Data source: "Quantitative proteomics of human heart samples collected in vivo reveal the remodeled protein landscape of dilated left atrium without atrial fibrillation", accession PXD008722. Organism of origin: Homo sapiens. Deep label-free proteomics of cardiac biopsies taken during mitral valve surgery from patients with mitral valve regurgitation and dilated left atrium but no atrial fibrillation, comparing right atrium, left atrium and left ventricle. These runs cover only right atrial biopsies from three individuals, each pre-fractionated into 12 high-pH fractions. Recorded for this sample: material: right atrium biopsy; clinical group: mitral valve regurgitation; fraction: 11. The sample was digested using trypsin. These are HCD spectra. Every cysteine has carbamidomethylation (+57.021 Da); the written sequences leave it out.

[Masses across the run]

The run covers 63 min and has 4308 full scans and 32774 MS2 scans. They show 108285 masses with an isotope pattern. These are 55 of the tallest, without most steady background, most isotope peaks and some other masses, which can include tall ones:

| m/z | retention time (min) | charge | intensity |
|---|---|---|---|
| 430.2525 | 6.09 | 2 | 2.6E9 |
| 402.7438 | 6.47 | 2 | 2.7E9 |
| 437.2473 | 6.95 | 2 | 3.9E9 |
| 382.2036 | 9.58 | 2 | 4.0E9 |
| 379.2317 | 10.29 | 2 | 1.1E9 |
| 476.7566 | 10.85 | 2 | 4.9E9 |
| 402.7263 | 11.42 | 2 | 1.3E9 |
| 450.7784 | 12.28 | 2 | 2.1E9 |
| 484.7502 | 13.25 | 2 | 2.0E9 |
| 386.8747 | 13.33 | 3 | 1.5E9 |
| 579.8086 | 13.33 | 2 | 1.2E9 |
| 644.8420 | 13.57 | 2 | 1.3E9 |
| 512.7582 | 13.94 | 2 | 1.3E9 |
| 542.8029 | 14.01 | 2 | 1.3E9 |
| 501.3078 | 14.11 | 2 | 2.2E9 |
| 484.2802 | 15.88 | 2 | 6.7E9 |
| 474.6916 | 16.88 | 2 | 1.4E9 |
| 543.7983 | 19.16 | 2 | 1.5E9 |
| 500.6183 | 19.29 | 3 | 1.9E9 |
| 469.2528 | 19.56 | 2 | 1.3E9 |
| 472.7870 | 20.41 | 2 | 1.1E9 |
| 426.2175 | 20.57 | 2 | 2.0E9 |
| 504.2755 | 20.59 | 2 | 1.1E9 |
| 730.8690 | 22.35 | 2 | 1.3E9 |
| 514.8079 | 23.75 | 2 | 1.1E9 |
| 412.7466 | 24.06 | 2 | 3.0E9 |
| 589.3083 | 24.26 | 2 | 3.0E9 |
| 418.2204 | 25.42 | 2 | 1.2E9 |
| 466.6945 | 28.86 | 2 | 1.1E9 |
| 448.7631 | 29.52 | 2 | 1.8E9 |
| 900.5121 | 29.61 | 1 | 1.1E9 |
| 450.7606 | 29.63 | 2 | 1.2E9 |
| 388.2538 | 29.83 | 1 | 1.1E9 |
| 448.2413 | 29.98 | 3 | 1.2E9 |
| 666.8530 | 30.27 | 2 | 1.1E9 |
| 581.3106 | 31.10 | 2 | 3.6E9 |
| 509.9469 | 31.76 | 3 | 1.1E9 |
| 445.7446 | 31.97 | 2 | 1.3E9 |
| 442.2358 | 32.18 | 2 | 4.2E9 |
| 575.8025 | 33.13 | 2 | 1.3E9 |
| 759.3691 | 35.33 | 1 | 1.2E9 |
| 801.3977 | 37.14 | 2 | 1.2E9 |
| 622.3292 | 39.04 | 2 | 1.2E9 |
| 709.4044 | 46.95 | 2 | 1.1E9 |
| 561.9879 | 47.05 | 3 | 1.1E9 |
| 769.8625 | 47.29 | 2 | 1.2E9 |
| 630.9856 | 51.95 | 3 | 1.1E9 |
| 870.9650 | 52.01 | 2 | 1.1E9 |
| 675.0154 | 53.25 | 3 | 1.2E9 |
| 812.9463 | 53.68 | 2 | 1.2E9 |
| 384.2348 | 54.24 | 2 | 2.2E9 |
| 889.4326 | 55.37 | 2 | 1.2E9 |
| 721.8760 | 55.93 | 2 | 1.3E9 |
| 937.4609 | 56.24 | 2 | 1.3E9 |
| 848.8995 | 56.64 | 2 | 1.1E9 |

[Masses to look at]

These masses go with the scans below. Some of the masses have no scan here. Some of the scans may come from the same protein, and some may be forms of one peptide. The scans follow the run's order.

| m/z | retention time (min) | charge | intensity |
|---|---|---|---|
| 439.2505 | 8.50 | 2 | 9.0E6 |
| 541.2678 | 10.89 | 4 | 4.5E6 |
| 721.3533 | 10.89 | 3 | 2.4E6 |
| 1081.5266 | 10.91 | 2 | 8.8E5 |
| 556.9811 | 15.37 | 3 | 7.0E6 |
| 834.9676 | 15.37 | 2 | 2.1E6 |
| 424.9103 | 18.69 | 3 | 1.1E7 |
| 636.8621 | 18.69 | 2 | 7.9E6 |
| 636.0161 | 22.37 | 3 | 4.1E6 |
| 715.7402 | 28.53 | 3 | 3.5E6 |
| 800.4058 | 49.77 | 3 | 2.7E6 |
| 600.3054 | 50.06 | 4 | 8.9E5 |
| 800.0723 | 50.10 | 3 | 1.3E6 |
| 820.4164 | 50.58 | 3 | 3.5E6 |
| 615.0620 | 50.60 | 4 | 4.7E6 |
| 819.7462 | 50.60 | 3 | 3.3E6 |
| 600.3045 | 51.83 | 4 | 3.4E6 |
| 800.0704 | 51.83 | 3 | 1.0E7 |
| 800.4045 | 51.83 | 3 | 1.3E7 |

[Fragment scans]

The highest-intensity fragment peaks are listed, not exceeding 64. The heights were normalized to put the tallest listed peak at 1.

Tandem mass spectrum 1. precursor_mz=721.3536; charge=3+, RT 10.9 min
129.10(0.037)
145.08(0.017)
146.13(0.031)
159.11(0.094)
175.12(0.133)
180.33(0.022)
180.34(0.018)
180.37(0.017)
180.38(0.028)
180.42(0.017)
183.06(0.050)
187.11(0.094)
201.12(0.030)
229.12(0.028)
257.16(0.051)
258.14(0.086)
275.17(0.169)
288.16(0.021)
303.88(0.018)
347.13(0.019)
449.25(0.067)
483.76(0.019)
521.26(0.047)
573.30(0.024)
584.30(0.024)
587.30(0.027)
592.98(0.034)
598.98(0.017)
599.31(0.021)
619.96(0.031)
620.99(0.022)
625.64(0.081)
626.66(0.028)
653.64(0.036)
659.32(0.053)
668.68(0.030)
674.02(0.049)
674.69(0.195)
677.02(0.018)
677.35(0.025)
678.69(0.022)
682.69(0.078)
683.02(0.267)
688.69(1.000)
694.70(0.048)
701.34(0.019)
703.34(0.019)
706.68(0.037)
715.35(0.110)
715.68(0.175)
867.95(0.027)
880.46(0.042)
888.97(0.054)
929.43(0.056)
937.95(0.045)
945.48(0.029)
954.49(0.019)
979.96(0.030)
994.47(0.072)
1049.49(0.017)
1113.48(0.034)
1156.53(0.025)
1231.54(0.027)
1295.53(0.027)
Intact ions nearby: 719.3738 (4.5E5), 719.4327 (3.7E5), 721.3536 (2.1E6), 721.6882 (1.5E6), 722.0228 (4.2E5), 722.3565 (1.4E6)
Top hit: SVTPSEGAGRRS(+79.97)PARPATER
Conf.: fairly confident
Source protein: Junctophilin-2 (JPH2, Q9BR39)
What each peak is: {"159.11": "a2", "175.12": "y1", "187.11": "b2", "201.12": "VT internal", "288.16": "b3", "449.25": "y8^2+", "483.76": "y9-H3PO4^2+", "573.30": "y5", "584.30": "b12-H3PO4^2+", "625.64": "y17^3+", "659.32": "y18^3+", "688.69": "p-H3PO4^3+", "715.35": "p-H2O^3+", "715.68": "p-NH3^3+", "880.46": "y8-NH3", "888.97": "y17-H3PO4^2+", "929.43": "y17-NH3^2+", "937.95": "y17^2+", "945.48": "b19-H3PO4^2+", "979.96": "y18-NH3^2+", "994.47": "b19^2+"}

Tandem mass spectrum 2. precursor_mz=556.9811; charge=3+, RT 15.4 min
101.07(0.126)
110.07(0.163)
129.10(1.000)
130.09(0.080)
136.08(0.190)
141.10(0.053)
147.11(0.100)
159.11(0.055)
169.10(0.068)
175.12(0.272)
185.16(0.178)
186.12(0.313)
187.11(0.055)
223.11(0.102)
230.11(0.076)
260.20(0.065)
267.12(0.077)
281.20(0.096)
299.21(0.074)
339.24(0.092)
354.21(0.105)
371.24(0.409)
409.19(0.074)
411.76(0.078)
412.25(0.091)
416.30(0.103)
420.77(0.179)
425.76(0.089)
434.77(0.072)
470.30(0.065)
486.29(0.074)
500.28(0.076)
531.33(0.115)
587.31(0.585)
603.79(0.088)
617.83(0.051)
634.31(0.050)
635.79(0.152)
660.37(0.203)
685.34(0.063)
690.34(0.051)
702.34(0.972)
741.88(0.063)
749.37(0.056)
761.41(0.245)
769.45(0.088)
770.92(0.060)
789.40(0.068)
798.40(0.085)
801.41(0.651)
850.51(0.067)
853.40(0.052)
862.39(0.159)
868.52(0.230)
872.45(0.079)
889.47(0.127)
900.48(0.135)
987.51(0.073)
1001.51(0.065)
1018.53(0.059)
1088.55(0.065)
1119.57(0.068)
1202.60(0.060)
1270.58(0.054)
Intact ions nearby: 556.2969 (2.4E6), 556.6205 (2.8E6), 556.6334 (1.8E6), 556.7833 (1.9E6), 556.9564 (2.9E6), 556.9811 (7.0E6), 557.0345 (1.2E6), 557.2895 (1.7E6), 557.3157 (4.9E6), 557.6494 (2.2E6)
Top hit: KPLKNTSVVDSEPVR
Conf.: confident
Source protein: Nexilin (NEXN, Q0ZGT2)
What each peak is: {"159.11": "SV-CO internal", "169.10": "SV-H2O internal", "175.12": "y1", "186.12": "y3^2+", "187.11": "SV internal", "339.24": "b3", "354.21": "y3-NH3", "371.24": "y3", "425.76": "b8-H2O^2+", "434.77": "b8^2+", "500.28": "y4", "587.31": "y5", "702.34": "y6", "769.45": "b7", "770.92": "y14^2+", "801.41": "y7", "850.51": "b8-H2O", "868.52": "b8", "900.48": "y8", "987.51": "y9", "1088.55": "y10", "1202.60": "y11"}

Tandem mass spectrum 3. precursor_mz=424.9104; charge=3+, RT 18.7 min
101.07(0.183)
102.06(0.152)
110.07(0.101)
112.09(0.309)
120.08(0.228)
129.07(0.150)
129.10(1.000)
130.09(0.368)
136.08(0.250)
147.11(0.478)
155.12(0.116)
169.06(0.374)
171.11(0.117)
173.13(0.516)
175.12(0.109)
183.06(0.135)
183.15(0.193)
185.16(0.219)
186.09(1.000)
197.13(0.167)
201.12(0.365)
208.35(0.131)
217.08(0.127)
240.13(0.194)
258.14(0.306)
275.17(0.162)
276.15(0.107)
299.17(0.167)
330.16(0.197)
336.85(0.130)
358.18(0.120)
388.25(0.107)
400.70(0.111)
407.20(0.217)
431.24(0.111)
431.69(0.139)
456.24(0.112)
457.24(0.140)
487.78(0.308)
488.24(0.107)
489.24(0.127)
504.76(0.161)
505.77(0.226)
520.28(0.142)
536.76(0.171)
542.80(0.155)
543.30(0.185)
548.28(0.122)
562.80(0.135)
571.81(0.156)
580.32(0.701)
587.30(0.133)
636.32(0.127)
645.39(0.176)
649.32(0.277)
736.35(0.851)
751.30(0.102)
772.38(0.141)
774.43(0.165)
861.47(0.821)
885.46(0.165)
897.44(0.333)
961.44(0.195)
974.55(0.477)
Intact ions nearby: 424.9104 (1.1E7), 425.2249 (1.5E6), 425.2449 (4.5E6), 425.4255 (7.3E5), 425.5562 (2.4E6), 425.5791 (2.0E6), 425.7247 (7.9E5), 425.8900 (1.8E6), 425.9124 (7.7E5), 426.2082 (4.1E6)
Top hit: IGQLSEKEIQK
Conf.: confident
Source protein: Nexilin (NEXN, Q0ZGT2)
What each peak is: {"101.07": "immonium Q", "102.06": "immonium E", "129.10": "y1-H2O", "130.09": "y1-NH3", "147.11": "y1", "171.11": "b2", "258.14": "y2-NH3", "275.17": "y2", "299.17": "b3", "330.16": "LSE internal", "388.25": "y3", "431.24": "y7^2+", "487.78": "y8^2+", "542.80": "y9-H2O^2+", "543.30": "y9-NH3^2+", "571.81": "y10-NH3^2+", "580.32": "y10^2+", "645.39": "y5", "774.43": "y6", "861.47": "y7", "885.46": "b8", "974.55": "y8"}

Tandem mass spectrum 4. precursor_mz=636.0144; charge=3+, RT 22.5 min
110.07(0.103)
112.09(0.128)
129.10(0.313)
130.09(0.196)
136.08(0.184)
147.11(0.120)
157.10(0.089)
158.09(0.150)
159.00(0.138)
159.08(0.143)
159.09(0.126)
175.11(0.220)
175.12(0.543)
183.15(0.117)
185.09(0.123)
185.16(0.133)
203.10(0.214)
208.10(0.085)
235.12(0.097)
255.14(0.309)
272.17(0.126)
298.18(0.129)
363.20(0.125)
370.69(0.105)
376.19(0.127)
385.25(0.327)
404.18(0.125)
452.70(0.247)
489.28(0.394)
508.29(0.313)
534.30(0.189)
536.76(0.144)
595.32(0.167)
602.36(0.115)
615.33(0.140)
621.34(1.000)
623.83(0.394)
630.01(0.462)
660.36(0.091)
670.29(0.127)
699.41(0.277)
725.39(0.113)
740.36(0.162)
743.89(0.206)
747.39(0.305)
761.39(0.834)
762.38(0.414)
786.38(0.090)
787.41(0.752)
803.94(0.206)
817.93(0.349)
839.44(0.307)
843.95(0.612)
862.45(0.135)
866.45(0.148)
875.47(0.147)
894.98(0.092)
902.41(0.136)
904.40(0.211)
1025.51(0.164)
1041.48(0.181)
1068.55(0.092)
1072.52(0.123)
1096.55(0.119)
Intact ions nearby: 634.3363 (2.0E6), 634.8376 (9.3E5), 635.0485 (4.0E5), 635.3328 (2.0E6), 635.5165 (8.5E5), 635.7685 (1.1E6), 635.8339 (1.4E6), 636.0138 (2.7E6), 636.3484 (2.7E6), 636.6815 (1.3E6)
Top hit: TTLSTRGPPRGGPGGELPR
Conf.: fairly confident
Source protein: Eukaryotic translation initiation factor 4 gamma 1 (EIF4G1, Q04637)
What each peak is: {"112.09": "immonium R-NH3", "158.09": "y1-NH3", "175.11": "a2", "175.12": "y1", "185.09": "b2-H2O", "203.10": "b2", "255.14": "y2-NH3", "272.17": "y2", "298.18": "b3-H2O", "363.20": "y7^2+", "385.25": "y3", "534.30": "b10^2+", "595.32": "y12^2+", "623.83": "y13^2+", "630.01": "p-H2O^3+", "660.36": "b6", "725.39": "y7", "743.89": "y15-NH3^2+", "761.39": "b16^2+", "787.41": "y16-NH3^2+", "817.93": "b17^2+", "839.44": "y9", "843.95": "y17-NH3^2+", "866.45": "b18^2+"}

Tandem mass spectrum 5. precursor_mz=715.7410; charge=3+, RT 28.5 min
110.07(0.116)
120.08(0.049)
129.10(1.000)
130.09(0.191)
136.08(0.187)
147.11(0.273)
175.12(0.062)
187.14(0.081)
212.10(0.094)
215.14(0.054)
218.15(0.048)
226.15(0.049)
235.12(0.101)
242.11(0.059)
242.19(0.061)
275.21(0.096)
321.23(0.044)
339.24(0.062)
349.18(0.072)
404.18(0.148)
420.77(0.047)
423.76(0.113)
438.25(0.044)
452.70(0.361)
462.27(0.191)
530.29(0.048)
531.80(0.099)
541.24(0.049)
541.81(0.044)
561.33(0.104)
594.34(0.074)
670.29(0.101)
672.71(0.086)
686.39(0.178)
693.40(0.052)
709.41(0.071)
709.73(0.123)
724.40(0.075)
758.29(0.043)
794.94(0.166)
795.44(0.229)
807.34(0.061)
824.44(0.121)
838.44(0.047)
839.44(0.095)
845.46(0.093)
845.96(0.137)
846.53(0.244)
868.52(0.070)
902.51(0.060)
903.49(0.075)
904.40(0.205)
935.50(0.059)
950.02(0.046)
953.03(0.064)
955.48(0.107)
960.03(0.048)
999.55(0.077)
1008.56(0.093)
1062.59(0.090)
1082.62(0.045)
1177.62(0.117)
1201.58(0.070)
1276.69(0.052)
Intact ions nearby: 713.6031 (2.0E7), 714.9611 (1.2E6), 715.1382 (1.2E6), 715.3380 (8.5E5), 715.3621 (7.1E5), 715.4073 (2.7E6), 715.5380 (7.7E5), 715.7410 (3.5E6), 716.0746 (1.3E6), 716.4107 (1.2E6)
Top hit: KPLKNTSVVDSEPVRFTVK isolated at M+1
Conf.: confident
Source protein: Nexilin (NEXN, Q0ZGT2)
What each peak is: {"120.08": "immonium F", "129.10": "y1-H2O", "130.09": "y1-NH3", "147.11": "y1", "226.15": "b2", "321.23": "b3-H2O", "339.24": "b3", "423.76": "y7^2+", "531.80": "y9^2+", "541.81": "b10^2+", "672.71": "y18^3+", "709.41": "p-H2O^3+", "709.73": "p-NH3^3+", "839.44": "y15^2+", "868.52": "b8", "903.49": "y16^2+", "950.02": "b17^2+", "960.03": "y17^2+", "999.55": "b18^2+", "1008.56": "y18^2+", "1062.59": "y9", "1082.62": "b10", "1177.62": "y10", "1276.69": "y11"}

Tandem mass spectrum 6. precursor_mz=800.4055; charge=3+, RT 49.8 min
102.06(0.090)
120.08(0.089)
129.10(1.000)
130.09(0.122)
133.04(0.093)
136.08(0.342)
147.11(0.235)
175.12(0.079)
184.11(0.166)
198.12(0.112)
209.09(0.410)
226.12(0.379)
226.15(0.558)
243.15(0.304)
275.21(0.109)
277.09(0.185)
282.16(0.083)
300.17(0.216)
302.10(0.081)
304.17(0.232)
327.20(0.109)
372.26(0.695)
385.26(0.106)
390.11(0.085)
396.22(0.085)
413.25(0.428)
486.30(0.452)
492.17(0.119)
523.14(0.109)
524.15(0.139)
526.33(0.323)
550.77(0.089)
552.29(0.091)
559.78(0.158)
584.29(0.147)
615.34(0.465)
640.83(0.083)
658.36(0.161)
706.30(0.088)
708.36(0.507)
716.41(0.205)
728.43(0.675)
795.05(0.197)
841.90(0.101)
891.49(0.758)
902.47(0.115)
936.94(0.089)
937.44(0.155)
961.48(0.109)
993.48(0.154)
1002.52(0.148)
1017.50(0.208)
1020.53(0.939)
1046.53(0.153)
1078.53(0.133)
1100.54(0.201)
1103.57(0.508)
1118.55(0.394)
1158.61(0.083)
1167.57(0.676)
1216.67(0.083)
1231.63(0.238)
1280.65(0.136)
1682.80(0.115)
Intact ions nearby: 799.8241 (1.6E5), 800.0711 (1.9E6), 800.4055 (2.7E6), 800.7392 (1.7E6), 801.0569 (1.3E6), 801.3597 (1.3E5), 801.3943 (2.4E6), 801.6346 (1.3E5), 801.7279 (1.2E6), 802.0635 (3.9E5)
Top hit: NKGITWGEETLM(+15.99)EYLENPKK isolated at M+3
Conf.: confident
Source protein: Cytochrome c (CYCS, P62894, Bos taurus), a common contaminant
What each peak is: {"102.06": "immonium E", "129.10": "y1-H2O", "130.09": "y1-NH3", "136.08": "immonium Y", "147.11": "y1", "198.12": "b4-H2O^2+", "226.12": "b2-NH3", "226.15": "PK internal", "243.15": "b2", "275.21": "y2", "277.09": "M(+15.99)E internal", "282.16": "b3-H2O", "300.17": "b3", "372.26": "y3", "385.26": "a4", "396.22": "b4-NH3", "413.25": "b4", "486.30": "y4", "552.29": "y9-CH4SO^2+", "584.29": "y9^2+", "615.34": "y5", "640.83": "y10^2+", "728.43": "y6", "891.49": "y7", "1002.52": "y8-H2O", "1020.53": "y8", "1103.57": "y9-CH4SO", "1167.57": "y9", "1280.65": "y10"}

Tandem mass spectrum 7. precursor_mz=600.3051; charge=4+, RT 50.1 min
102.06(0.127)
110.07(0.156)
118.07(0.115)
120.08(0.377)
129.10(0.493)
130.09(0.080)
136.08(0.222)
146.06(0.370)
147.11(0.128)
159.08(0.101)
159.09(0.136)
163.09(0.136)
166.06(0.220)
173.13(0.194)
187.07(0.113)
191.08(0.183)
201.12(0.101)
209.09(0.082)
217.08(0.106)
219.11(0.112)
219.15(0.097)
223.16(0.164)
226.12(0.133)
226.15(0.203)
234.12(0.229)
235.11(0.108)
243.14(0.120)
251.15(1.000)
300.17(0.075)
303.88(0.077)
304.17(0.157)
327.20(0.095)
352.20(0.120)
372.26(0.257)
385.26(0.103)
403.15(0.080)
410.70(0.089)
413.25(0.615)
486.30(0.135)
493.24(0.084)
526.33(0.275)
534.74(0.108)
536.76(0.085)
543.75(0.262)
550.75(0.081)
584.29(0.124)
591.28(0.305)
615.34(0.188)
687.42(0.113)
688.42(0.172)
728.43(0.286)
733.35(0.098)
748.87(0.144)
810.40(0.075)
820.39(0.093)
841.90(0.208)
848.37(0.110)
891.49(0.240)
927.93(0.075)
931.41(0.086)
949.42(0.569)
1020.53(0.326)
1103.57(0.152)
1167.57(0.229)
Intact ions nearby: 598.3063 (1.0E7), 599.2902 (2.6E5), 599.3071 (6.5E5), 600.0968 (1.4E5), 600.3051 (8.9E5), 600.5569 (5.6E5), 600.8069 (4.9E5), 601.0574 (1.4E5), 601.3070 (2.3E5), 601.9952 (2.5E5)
Top hit: NKGITWGEETLM(+15.99)EYLENPKK isolated at M+2
Conf.: confident
Source protein: Cytochrome c (CYCS, P62894, Bos taurus), a common contaminant
What each peak is: {"102.06": "immonium E", "129.10": "y1-H2O", "130.09": "y1-NH3", "136.08": "immonium Y", "147.11": "y1", "159.09": "immonium W", "226.12": "b2-NH3", "243.14": "b2", "300.17": "b3", "372.26": "y3", "385.26": "a4", "413.25": "b4", "486.30": "y4", "584.29": "y9^2+", "615.34": "y5", "728.43": "y6", "820.39": "y13^2+", "891.49": "y7", "1020.53": "y8", "1103.57": "y9-CH4SO", "1167.57": "y9"}

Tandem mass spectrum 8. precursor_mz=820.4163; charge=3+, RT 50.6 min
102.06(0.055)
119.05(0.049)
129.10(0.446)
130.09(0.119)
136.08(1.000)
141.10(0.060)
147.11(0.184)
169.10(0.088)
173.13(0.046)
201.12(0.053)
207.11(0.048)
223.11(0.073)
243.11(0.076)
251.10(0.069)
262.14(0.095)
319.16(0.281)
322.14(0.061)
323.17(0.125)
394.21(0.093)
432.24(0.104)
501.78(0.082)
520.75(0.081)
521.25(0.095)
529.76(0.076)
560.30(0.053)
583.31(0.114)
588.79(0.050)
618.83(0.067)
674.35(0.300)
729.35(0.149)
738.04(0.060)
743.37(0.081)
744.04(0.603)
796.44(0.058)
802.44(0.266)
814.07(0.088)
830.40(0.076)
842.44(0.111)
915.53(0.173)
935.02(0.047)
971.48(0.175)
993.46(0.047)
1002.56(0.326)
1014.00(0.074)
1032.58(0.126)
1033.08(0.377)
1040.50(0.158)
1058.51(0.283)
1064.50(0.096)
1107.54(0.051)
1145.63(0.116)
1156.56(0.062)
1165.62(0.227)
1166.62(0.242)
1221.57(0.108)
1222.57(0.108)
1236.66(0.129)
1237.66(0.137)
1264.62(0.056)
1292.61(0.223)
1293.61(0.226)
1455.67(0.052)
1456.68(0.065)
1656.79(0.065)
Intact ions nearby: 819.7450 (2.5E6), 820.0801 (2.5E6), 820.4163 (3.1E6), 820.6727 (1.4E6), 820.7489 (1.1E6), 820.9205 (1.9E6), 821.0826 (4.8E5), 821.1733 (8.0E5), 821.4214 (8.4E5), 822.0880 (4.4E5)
Top hit: IDTRNELESYAYSLKNQIGDK isolated at M+2
Conf.: confident
Source protein: Endoplasmic reticulum chaperone BiP (HSPA5, P11021)
What each peak is: {"102.06": "immonium E", "129.10": "y1-H2O", "130.09": "y1-NH3", "136.08": "immonium Y", "147.11": "y1", "201.12": "a2", "223.11": "SY-CO internal", "243.11": "NQ internal", "251.10": "SY internal", "262.14": "y2", "319.16": "y3", "322.14": "SYA internal", "432.24": "y4", "501.78": "y9^2+", "520.75": "b9-H2O^2+", "521.25": "b9-H2O^2+ 13C", "529.76": "b9^2+", "560.30": "y5", "583.31": "y10^2+", "618.83": "y11^2+", "674.35": "y6", "729.35": "b6", "802.44": "y7", "814.07": "p-NH3^3+", "842.44": "b7", "915.53": "y8", "971.48": "b8", "1002.56": "y9", "1040.50": "b9-H2O", "1058.51": "b9", "1165.62": "y10", "1166.62": "y10 13C", "1221.57": "b10", "1222.57": "b10 13C", "1236.66": "y11", "1237.66": "y11 13C", "1264.62": "a11", "1292.61": "b11", "1293.61": "b11 13C", "1455.67": "b12", "1456.68": "b12 13C"}

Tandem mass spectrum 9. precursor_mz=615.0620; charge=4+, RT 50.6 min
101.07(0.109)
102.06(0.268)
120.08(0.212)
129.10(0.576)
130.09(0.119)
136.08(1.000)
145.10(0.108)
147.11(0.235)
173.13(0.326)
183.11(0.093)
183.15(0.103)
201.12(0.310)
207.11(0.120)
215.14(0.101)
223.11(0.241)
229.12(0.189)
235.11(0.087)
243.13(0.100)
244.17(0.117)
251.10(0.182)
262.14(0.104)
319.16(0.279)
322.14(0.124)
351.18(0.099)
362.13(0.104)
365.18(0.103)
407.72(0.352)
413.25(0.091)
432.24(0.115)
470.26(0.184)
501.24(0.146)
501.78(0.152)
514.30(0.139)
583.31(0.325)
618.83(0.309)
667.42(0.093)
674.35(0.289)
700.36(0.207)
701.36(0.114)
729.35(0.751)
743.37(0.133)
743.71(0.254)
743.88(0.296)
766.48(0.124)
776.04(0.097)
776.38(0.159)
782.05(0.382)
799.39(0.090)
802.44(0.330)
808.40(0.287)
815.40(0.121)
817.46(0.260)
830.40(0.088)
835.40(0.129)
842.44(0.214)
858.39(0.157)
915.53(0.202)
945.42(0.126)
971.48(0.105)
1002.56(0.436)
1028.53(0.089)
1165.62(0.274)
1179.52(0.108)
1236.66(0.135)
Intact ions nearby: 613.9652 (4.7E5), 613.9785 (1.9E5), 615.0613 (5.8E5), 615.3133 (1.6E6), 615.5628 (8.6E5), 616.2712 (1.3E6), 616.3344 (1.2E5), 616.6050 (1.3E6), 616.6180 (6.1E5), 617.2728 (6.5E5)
Top hit: IDTRNELESYAYSLKNQIGDK
Conf.: confident
Source protein: Endoplasmic reticulum chaperone BiP (HSPA5, P11021)
What each peak is: {"101.07": "immonium Q", "102.06": "immonium E", "129.10": "y1-H2O", "130.09": "y1-NH3", "136.08": "immonium Y", "147.11": "y1", "201.12": "a2", "207.11": "YA-CO internal", "215.14": "EL-CO internal", "223.11": "SY-CO internal", "229.12": "b2", "235.11": "YA internal", "243.13": "EL internal", "251.10": "SY internal", "262.14": "y2", "319.16": "y3", "322.14": "SYA internal", "365.18": "b6^2+", "432.24": "y4", "501.24": "TRNE internal", "501.78": "y9^2+", "583.31": "y10^2+", "618.83": "y11^2+", "674.35": "y6", "700.36": "y12^2+", "701.36": "a6", "729.35": "b6", "743.71": "y19^3+", "743.88": "y13^2+", "782.05": "y20^3+", "799.39": "y14-H2O^2+", "802.44": "y7", "808.40": "y14^2+", "842.44": "b7", "915.53": "y8", "971.48": "b8", "1002.56": "y9", "1165.62": "y10", "1236.66": "y11"}

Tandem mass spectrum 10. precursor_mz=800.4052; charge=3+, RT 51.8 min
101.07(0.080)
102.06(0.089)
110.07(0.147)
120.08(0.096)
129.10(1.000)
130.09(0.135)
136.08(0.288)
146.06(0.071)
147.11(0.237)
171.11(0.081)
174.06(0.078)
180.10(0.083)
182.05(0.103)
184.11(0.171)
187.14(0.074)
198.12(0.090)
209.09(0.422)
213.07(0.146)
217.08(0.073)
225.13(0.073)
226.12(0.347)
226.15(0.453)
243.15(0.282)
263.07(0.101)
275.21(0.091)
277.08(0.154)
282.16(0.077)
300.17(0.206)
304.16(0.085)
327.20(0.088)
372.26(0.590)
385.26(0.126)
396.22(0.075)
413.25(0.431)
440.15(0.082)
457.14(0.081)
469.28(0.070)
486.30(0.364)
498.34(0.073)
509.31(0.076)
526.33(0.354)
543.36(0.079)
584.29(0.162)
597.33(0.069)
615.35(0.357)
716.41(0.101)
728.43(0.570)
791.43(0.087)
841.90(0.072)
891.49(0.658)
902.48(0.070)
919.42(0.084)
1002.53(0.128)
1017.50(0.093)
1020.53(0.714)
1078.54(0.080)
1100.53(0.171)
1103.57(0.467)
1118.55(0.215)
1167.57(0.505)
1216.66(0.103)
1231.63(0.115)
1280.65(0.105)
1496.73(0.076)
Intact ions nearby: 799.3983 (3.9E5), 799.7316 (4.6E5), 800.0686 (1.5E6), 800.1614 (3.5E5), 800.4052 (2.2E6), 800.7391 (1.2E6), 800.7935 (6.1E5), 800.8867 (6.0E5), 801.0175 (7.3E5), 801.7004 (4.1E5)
Top hit: NKGITWGEETLM(+15.99)EYLENPKK isolated at M+3
Conf.: confident
Source protein: Cytochrome c (CYCS, P62894, Bos taurus), a common contaminant
What each peak is: {"102.06": "immonium E", "129.10": "y1-H2O", "130.09": "y1-NH3", "136.08": "immonium Y", "147.11": "y1", "171.11": "GI internal", "198.12": "b4-H2O^2+", "225.13": "b2-H2O", "226.12": "b2-NH3", "226.15": "PK internal", "243.15": "b2", "275.21": "y2", "277.08": "M(+15.99)E internal", "282.16": "b3-H2O", "300.17": "b3", "372.26": "y3", "385.26": "a4", "396.22": "b4-NH3", "413.25": "b4", "440.15": "M(+15.99)EY internal", "469.28": "y4-NH3", "486.30": "y4", "584.29": "y9^2+", "597.33": "y5-H2O", "615.35": "y5", "728.43": "y6", "891.49": "y7", "1002.53": "y8-H2O", "1020.53": "y8", "1103.57": "y9-CH4SO", "1167.57": "y9", "1216.66": "y10-CH4SO", "1280.65": "y10"}

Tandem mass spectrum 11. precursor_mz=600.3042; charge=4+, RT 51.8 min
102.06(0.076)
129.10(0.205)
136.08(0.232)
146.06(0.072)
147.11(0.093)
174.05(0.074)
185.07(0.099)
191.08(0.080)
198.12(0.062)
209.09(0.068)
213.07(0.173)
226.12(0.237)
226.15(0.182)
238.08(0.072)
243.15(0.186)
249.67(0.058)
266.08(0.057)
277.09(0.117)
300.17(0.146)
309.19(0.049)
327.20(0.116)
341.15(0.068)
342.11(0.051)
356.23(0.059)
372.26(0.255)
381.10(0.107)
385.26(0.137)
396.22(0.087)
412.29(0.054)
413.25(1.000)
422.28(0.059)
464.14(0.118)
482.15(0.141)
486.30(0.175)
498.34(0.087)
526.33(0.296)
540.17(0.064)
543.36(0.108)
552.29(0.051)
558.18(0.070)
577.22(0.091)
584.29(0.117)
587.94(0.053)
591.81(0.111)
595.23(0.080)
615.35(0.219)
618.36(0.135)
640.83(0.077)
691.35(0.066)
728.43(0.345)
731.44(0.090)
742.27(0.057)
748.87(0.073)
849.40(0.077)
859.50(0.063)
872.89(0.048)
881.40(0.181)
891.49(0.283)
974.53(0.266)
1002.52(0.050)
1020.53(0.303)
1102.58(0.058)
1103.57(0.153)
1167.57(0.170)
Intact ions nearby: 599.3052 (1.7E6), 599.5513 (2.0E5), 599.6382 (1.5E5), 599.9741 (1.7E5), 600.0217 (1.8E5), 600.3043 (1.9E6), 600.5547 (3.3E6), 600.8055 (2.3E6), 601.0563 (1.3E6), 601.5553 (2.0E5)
Top hit: NKGITWGEETLM(+15.99)EYLENPKK isolated at M+2
Conf.: confident
Source protein: Cytochrome c (CYCS, P62894, Bos taurus), a common contaminant
What each peak is: {"102.06": "immonium E", "129.10": "y1-H2O", "136.08": "immonium Y", "147.11": "y1", "198.12": "b4-H2O^2+", "226.12": "b2-NH3", "226.15": "PK internal", "243.15": "b2", "277.09": "M(+15.99)E internal", "300.17": "b3", "341.15": "ENP internal", "372.26": "y3", "385.26": "a4", "396.22": "b4-NH3", "413.25": "b4", "486.30": "y4", "552.29": "y9-CH4SO^2+", "584.29": "y9^2+", "615.35": "y5", "640.83": "y10^2+", "691.35": "y11^2+", "728.43": "y6", "891.49": "y7", "1002.52": "y8-H2O", "1020.53": "y8", "1103.57": "y9-CH4SO", "1167.57": "y9"}

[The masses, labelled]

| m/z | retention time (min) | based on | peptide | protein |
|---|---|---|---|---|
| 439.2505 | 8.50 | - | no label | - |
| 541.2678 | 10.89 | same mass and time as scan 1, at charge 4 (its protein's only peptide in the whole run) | SVTPSEGAGRRS(+79.97)PARPATER | JPH2 (rests on one peptide) |
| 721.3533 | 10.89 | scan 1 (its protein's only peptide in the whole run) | SVTPSEGAGRRS(+79.97)PARPATER | JPH2 (rests on one peptide) |
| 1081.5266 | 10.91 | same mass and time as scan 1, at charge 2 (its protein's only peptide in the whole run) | SVTPSEGAGRRS(+79.97)PARPATER | JPH2 (rests on one peptide) |
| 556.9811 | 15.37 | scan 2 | KPLKNTSVVDSEPVR | NEXN |
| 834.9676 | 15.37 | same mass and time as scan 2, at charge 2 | KPLKNTSVVDSEPVR | NEXN |
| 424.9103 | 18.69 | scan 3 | IGQLSEKEIQK | NEXN |
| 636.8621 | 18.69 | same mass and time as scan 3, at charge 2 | IGQLSEKEIQK | NEXN |
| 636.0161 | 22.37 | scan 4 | TTLSTRGPPRGGPGGELPR | EIF4G1 |
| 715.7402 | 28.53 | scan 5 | KPLKNTSVVDSEPVRFTVK isolated at M+1 | NEXN |
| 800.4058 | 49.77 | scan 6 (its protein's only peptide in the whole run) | NKGITWGEETLM(+15.99)EYLENPKK isolated at M+3 | CYCS of Bos taurus, a contaminant (rests on one peptide) |
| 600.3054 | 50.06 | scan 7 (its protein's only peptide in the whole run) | NKGITWGEETLM(+15.99)EYLENPKK isolated at M+2 | CYCS of Bos taurus, a contaminant (rests on one peptide) |
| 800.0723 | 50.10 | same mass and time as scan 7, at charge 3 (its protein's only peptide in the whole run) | NKGITWGEETLM(+15.99)EYLENPKK isolated at M+2 | CYCS of Bos taurus, a contaminant (rests on one peptide) |
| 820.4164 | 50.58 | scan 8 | IDTRNELESYAYSLKNQIGDK isolated at M+2 | HSPA5 |
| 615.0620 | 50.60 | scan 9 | IDTRNELESYAYSLKNQIGDK | HSPA5 |
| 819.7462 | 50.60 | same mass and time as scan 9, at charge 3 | IDTRNELESYAYSLKNQIGDK | HSPA5 |
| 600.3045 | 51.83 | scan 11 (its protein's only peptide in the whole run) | NKGITWGEETLM(+15.99)EYLENPKK isolated at M+2 | CYCS of Bos taurus, a contaminant (rests on one peptide) |
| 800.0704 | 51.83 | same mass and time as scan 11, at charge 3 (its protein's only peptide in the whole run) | NKGITWGEETLM(+15.99)EYLENPKK isolated at M+2 | CYCS of Bos taurus, a contaminant (rests on one peptide) |
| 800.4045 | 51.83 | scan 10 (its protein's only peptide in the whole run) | NKGITWGEETLM(+15.99)EYLENPKK isolated at M+3 | CYCS of Bos taurus, a contaminant (rests on one peptide) |

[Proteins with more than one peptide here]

- Scans 2, 3 and 5: 3 peptides of Nexilin (NEXN, Q0ZGT2). These scans cover residues 455-465 and 586-604 of its 675 residues.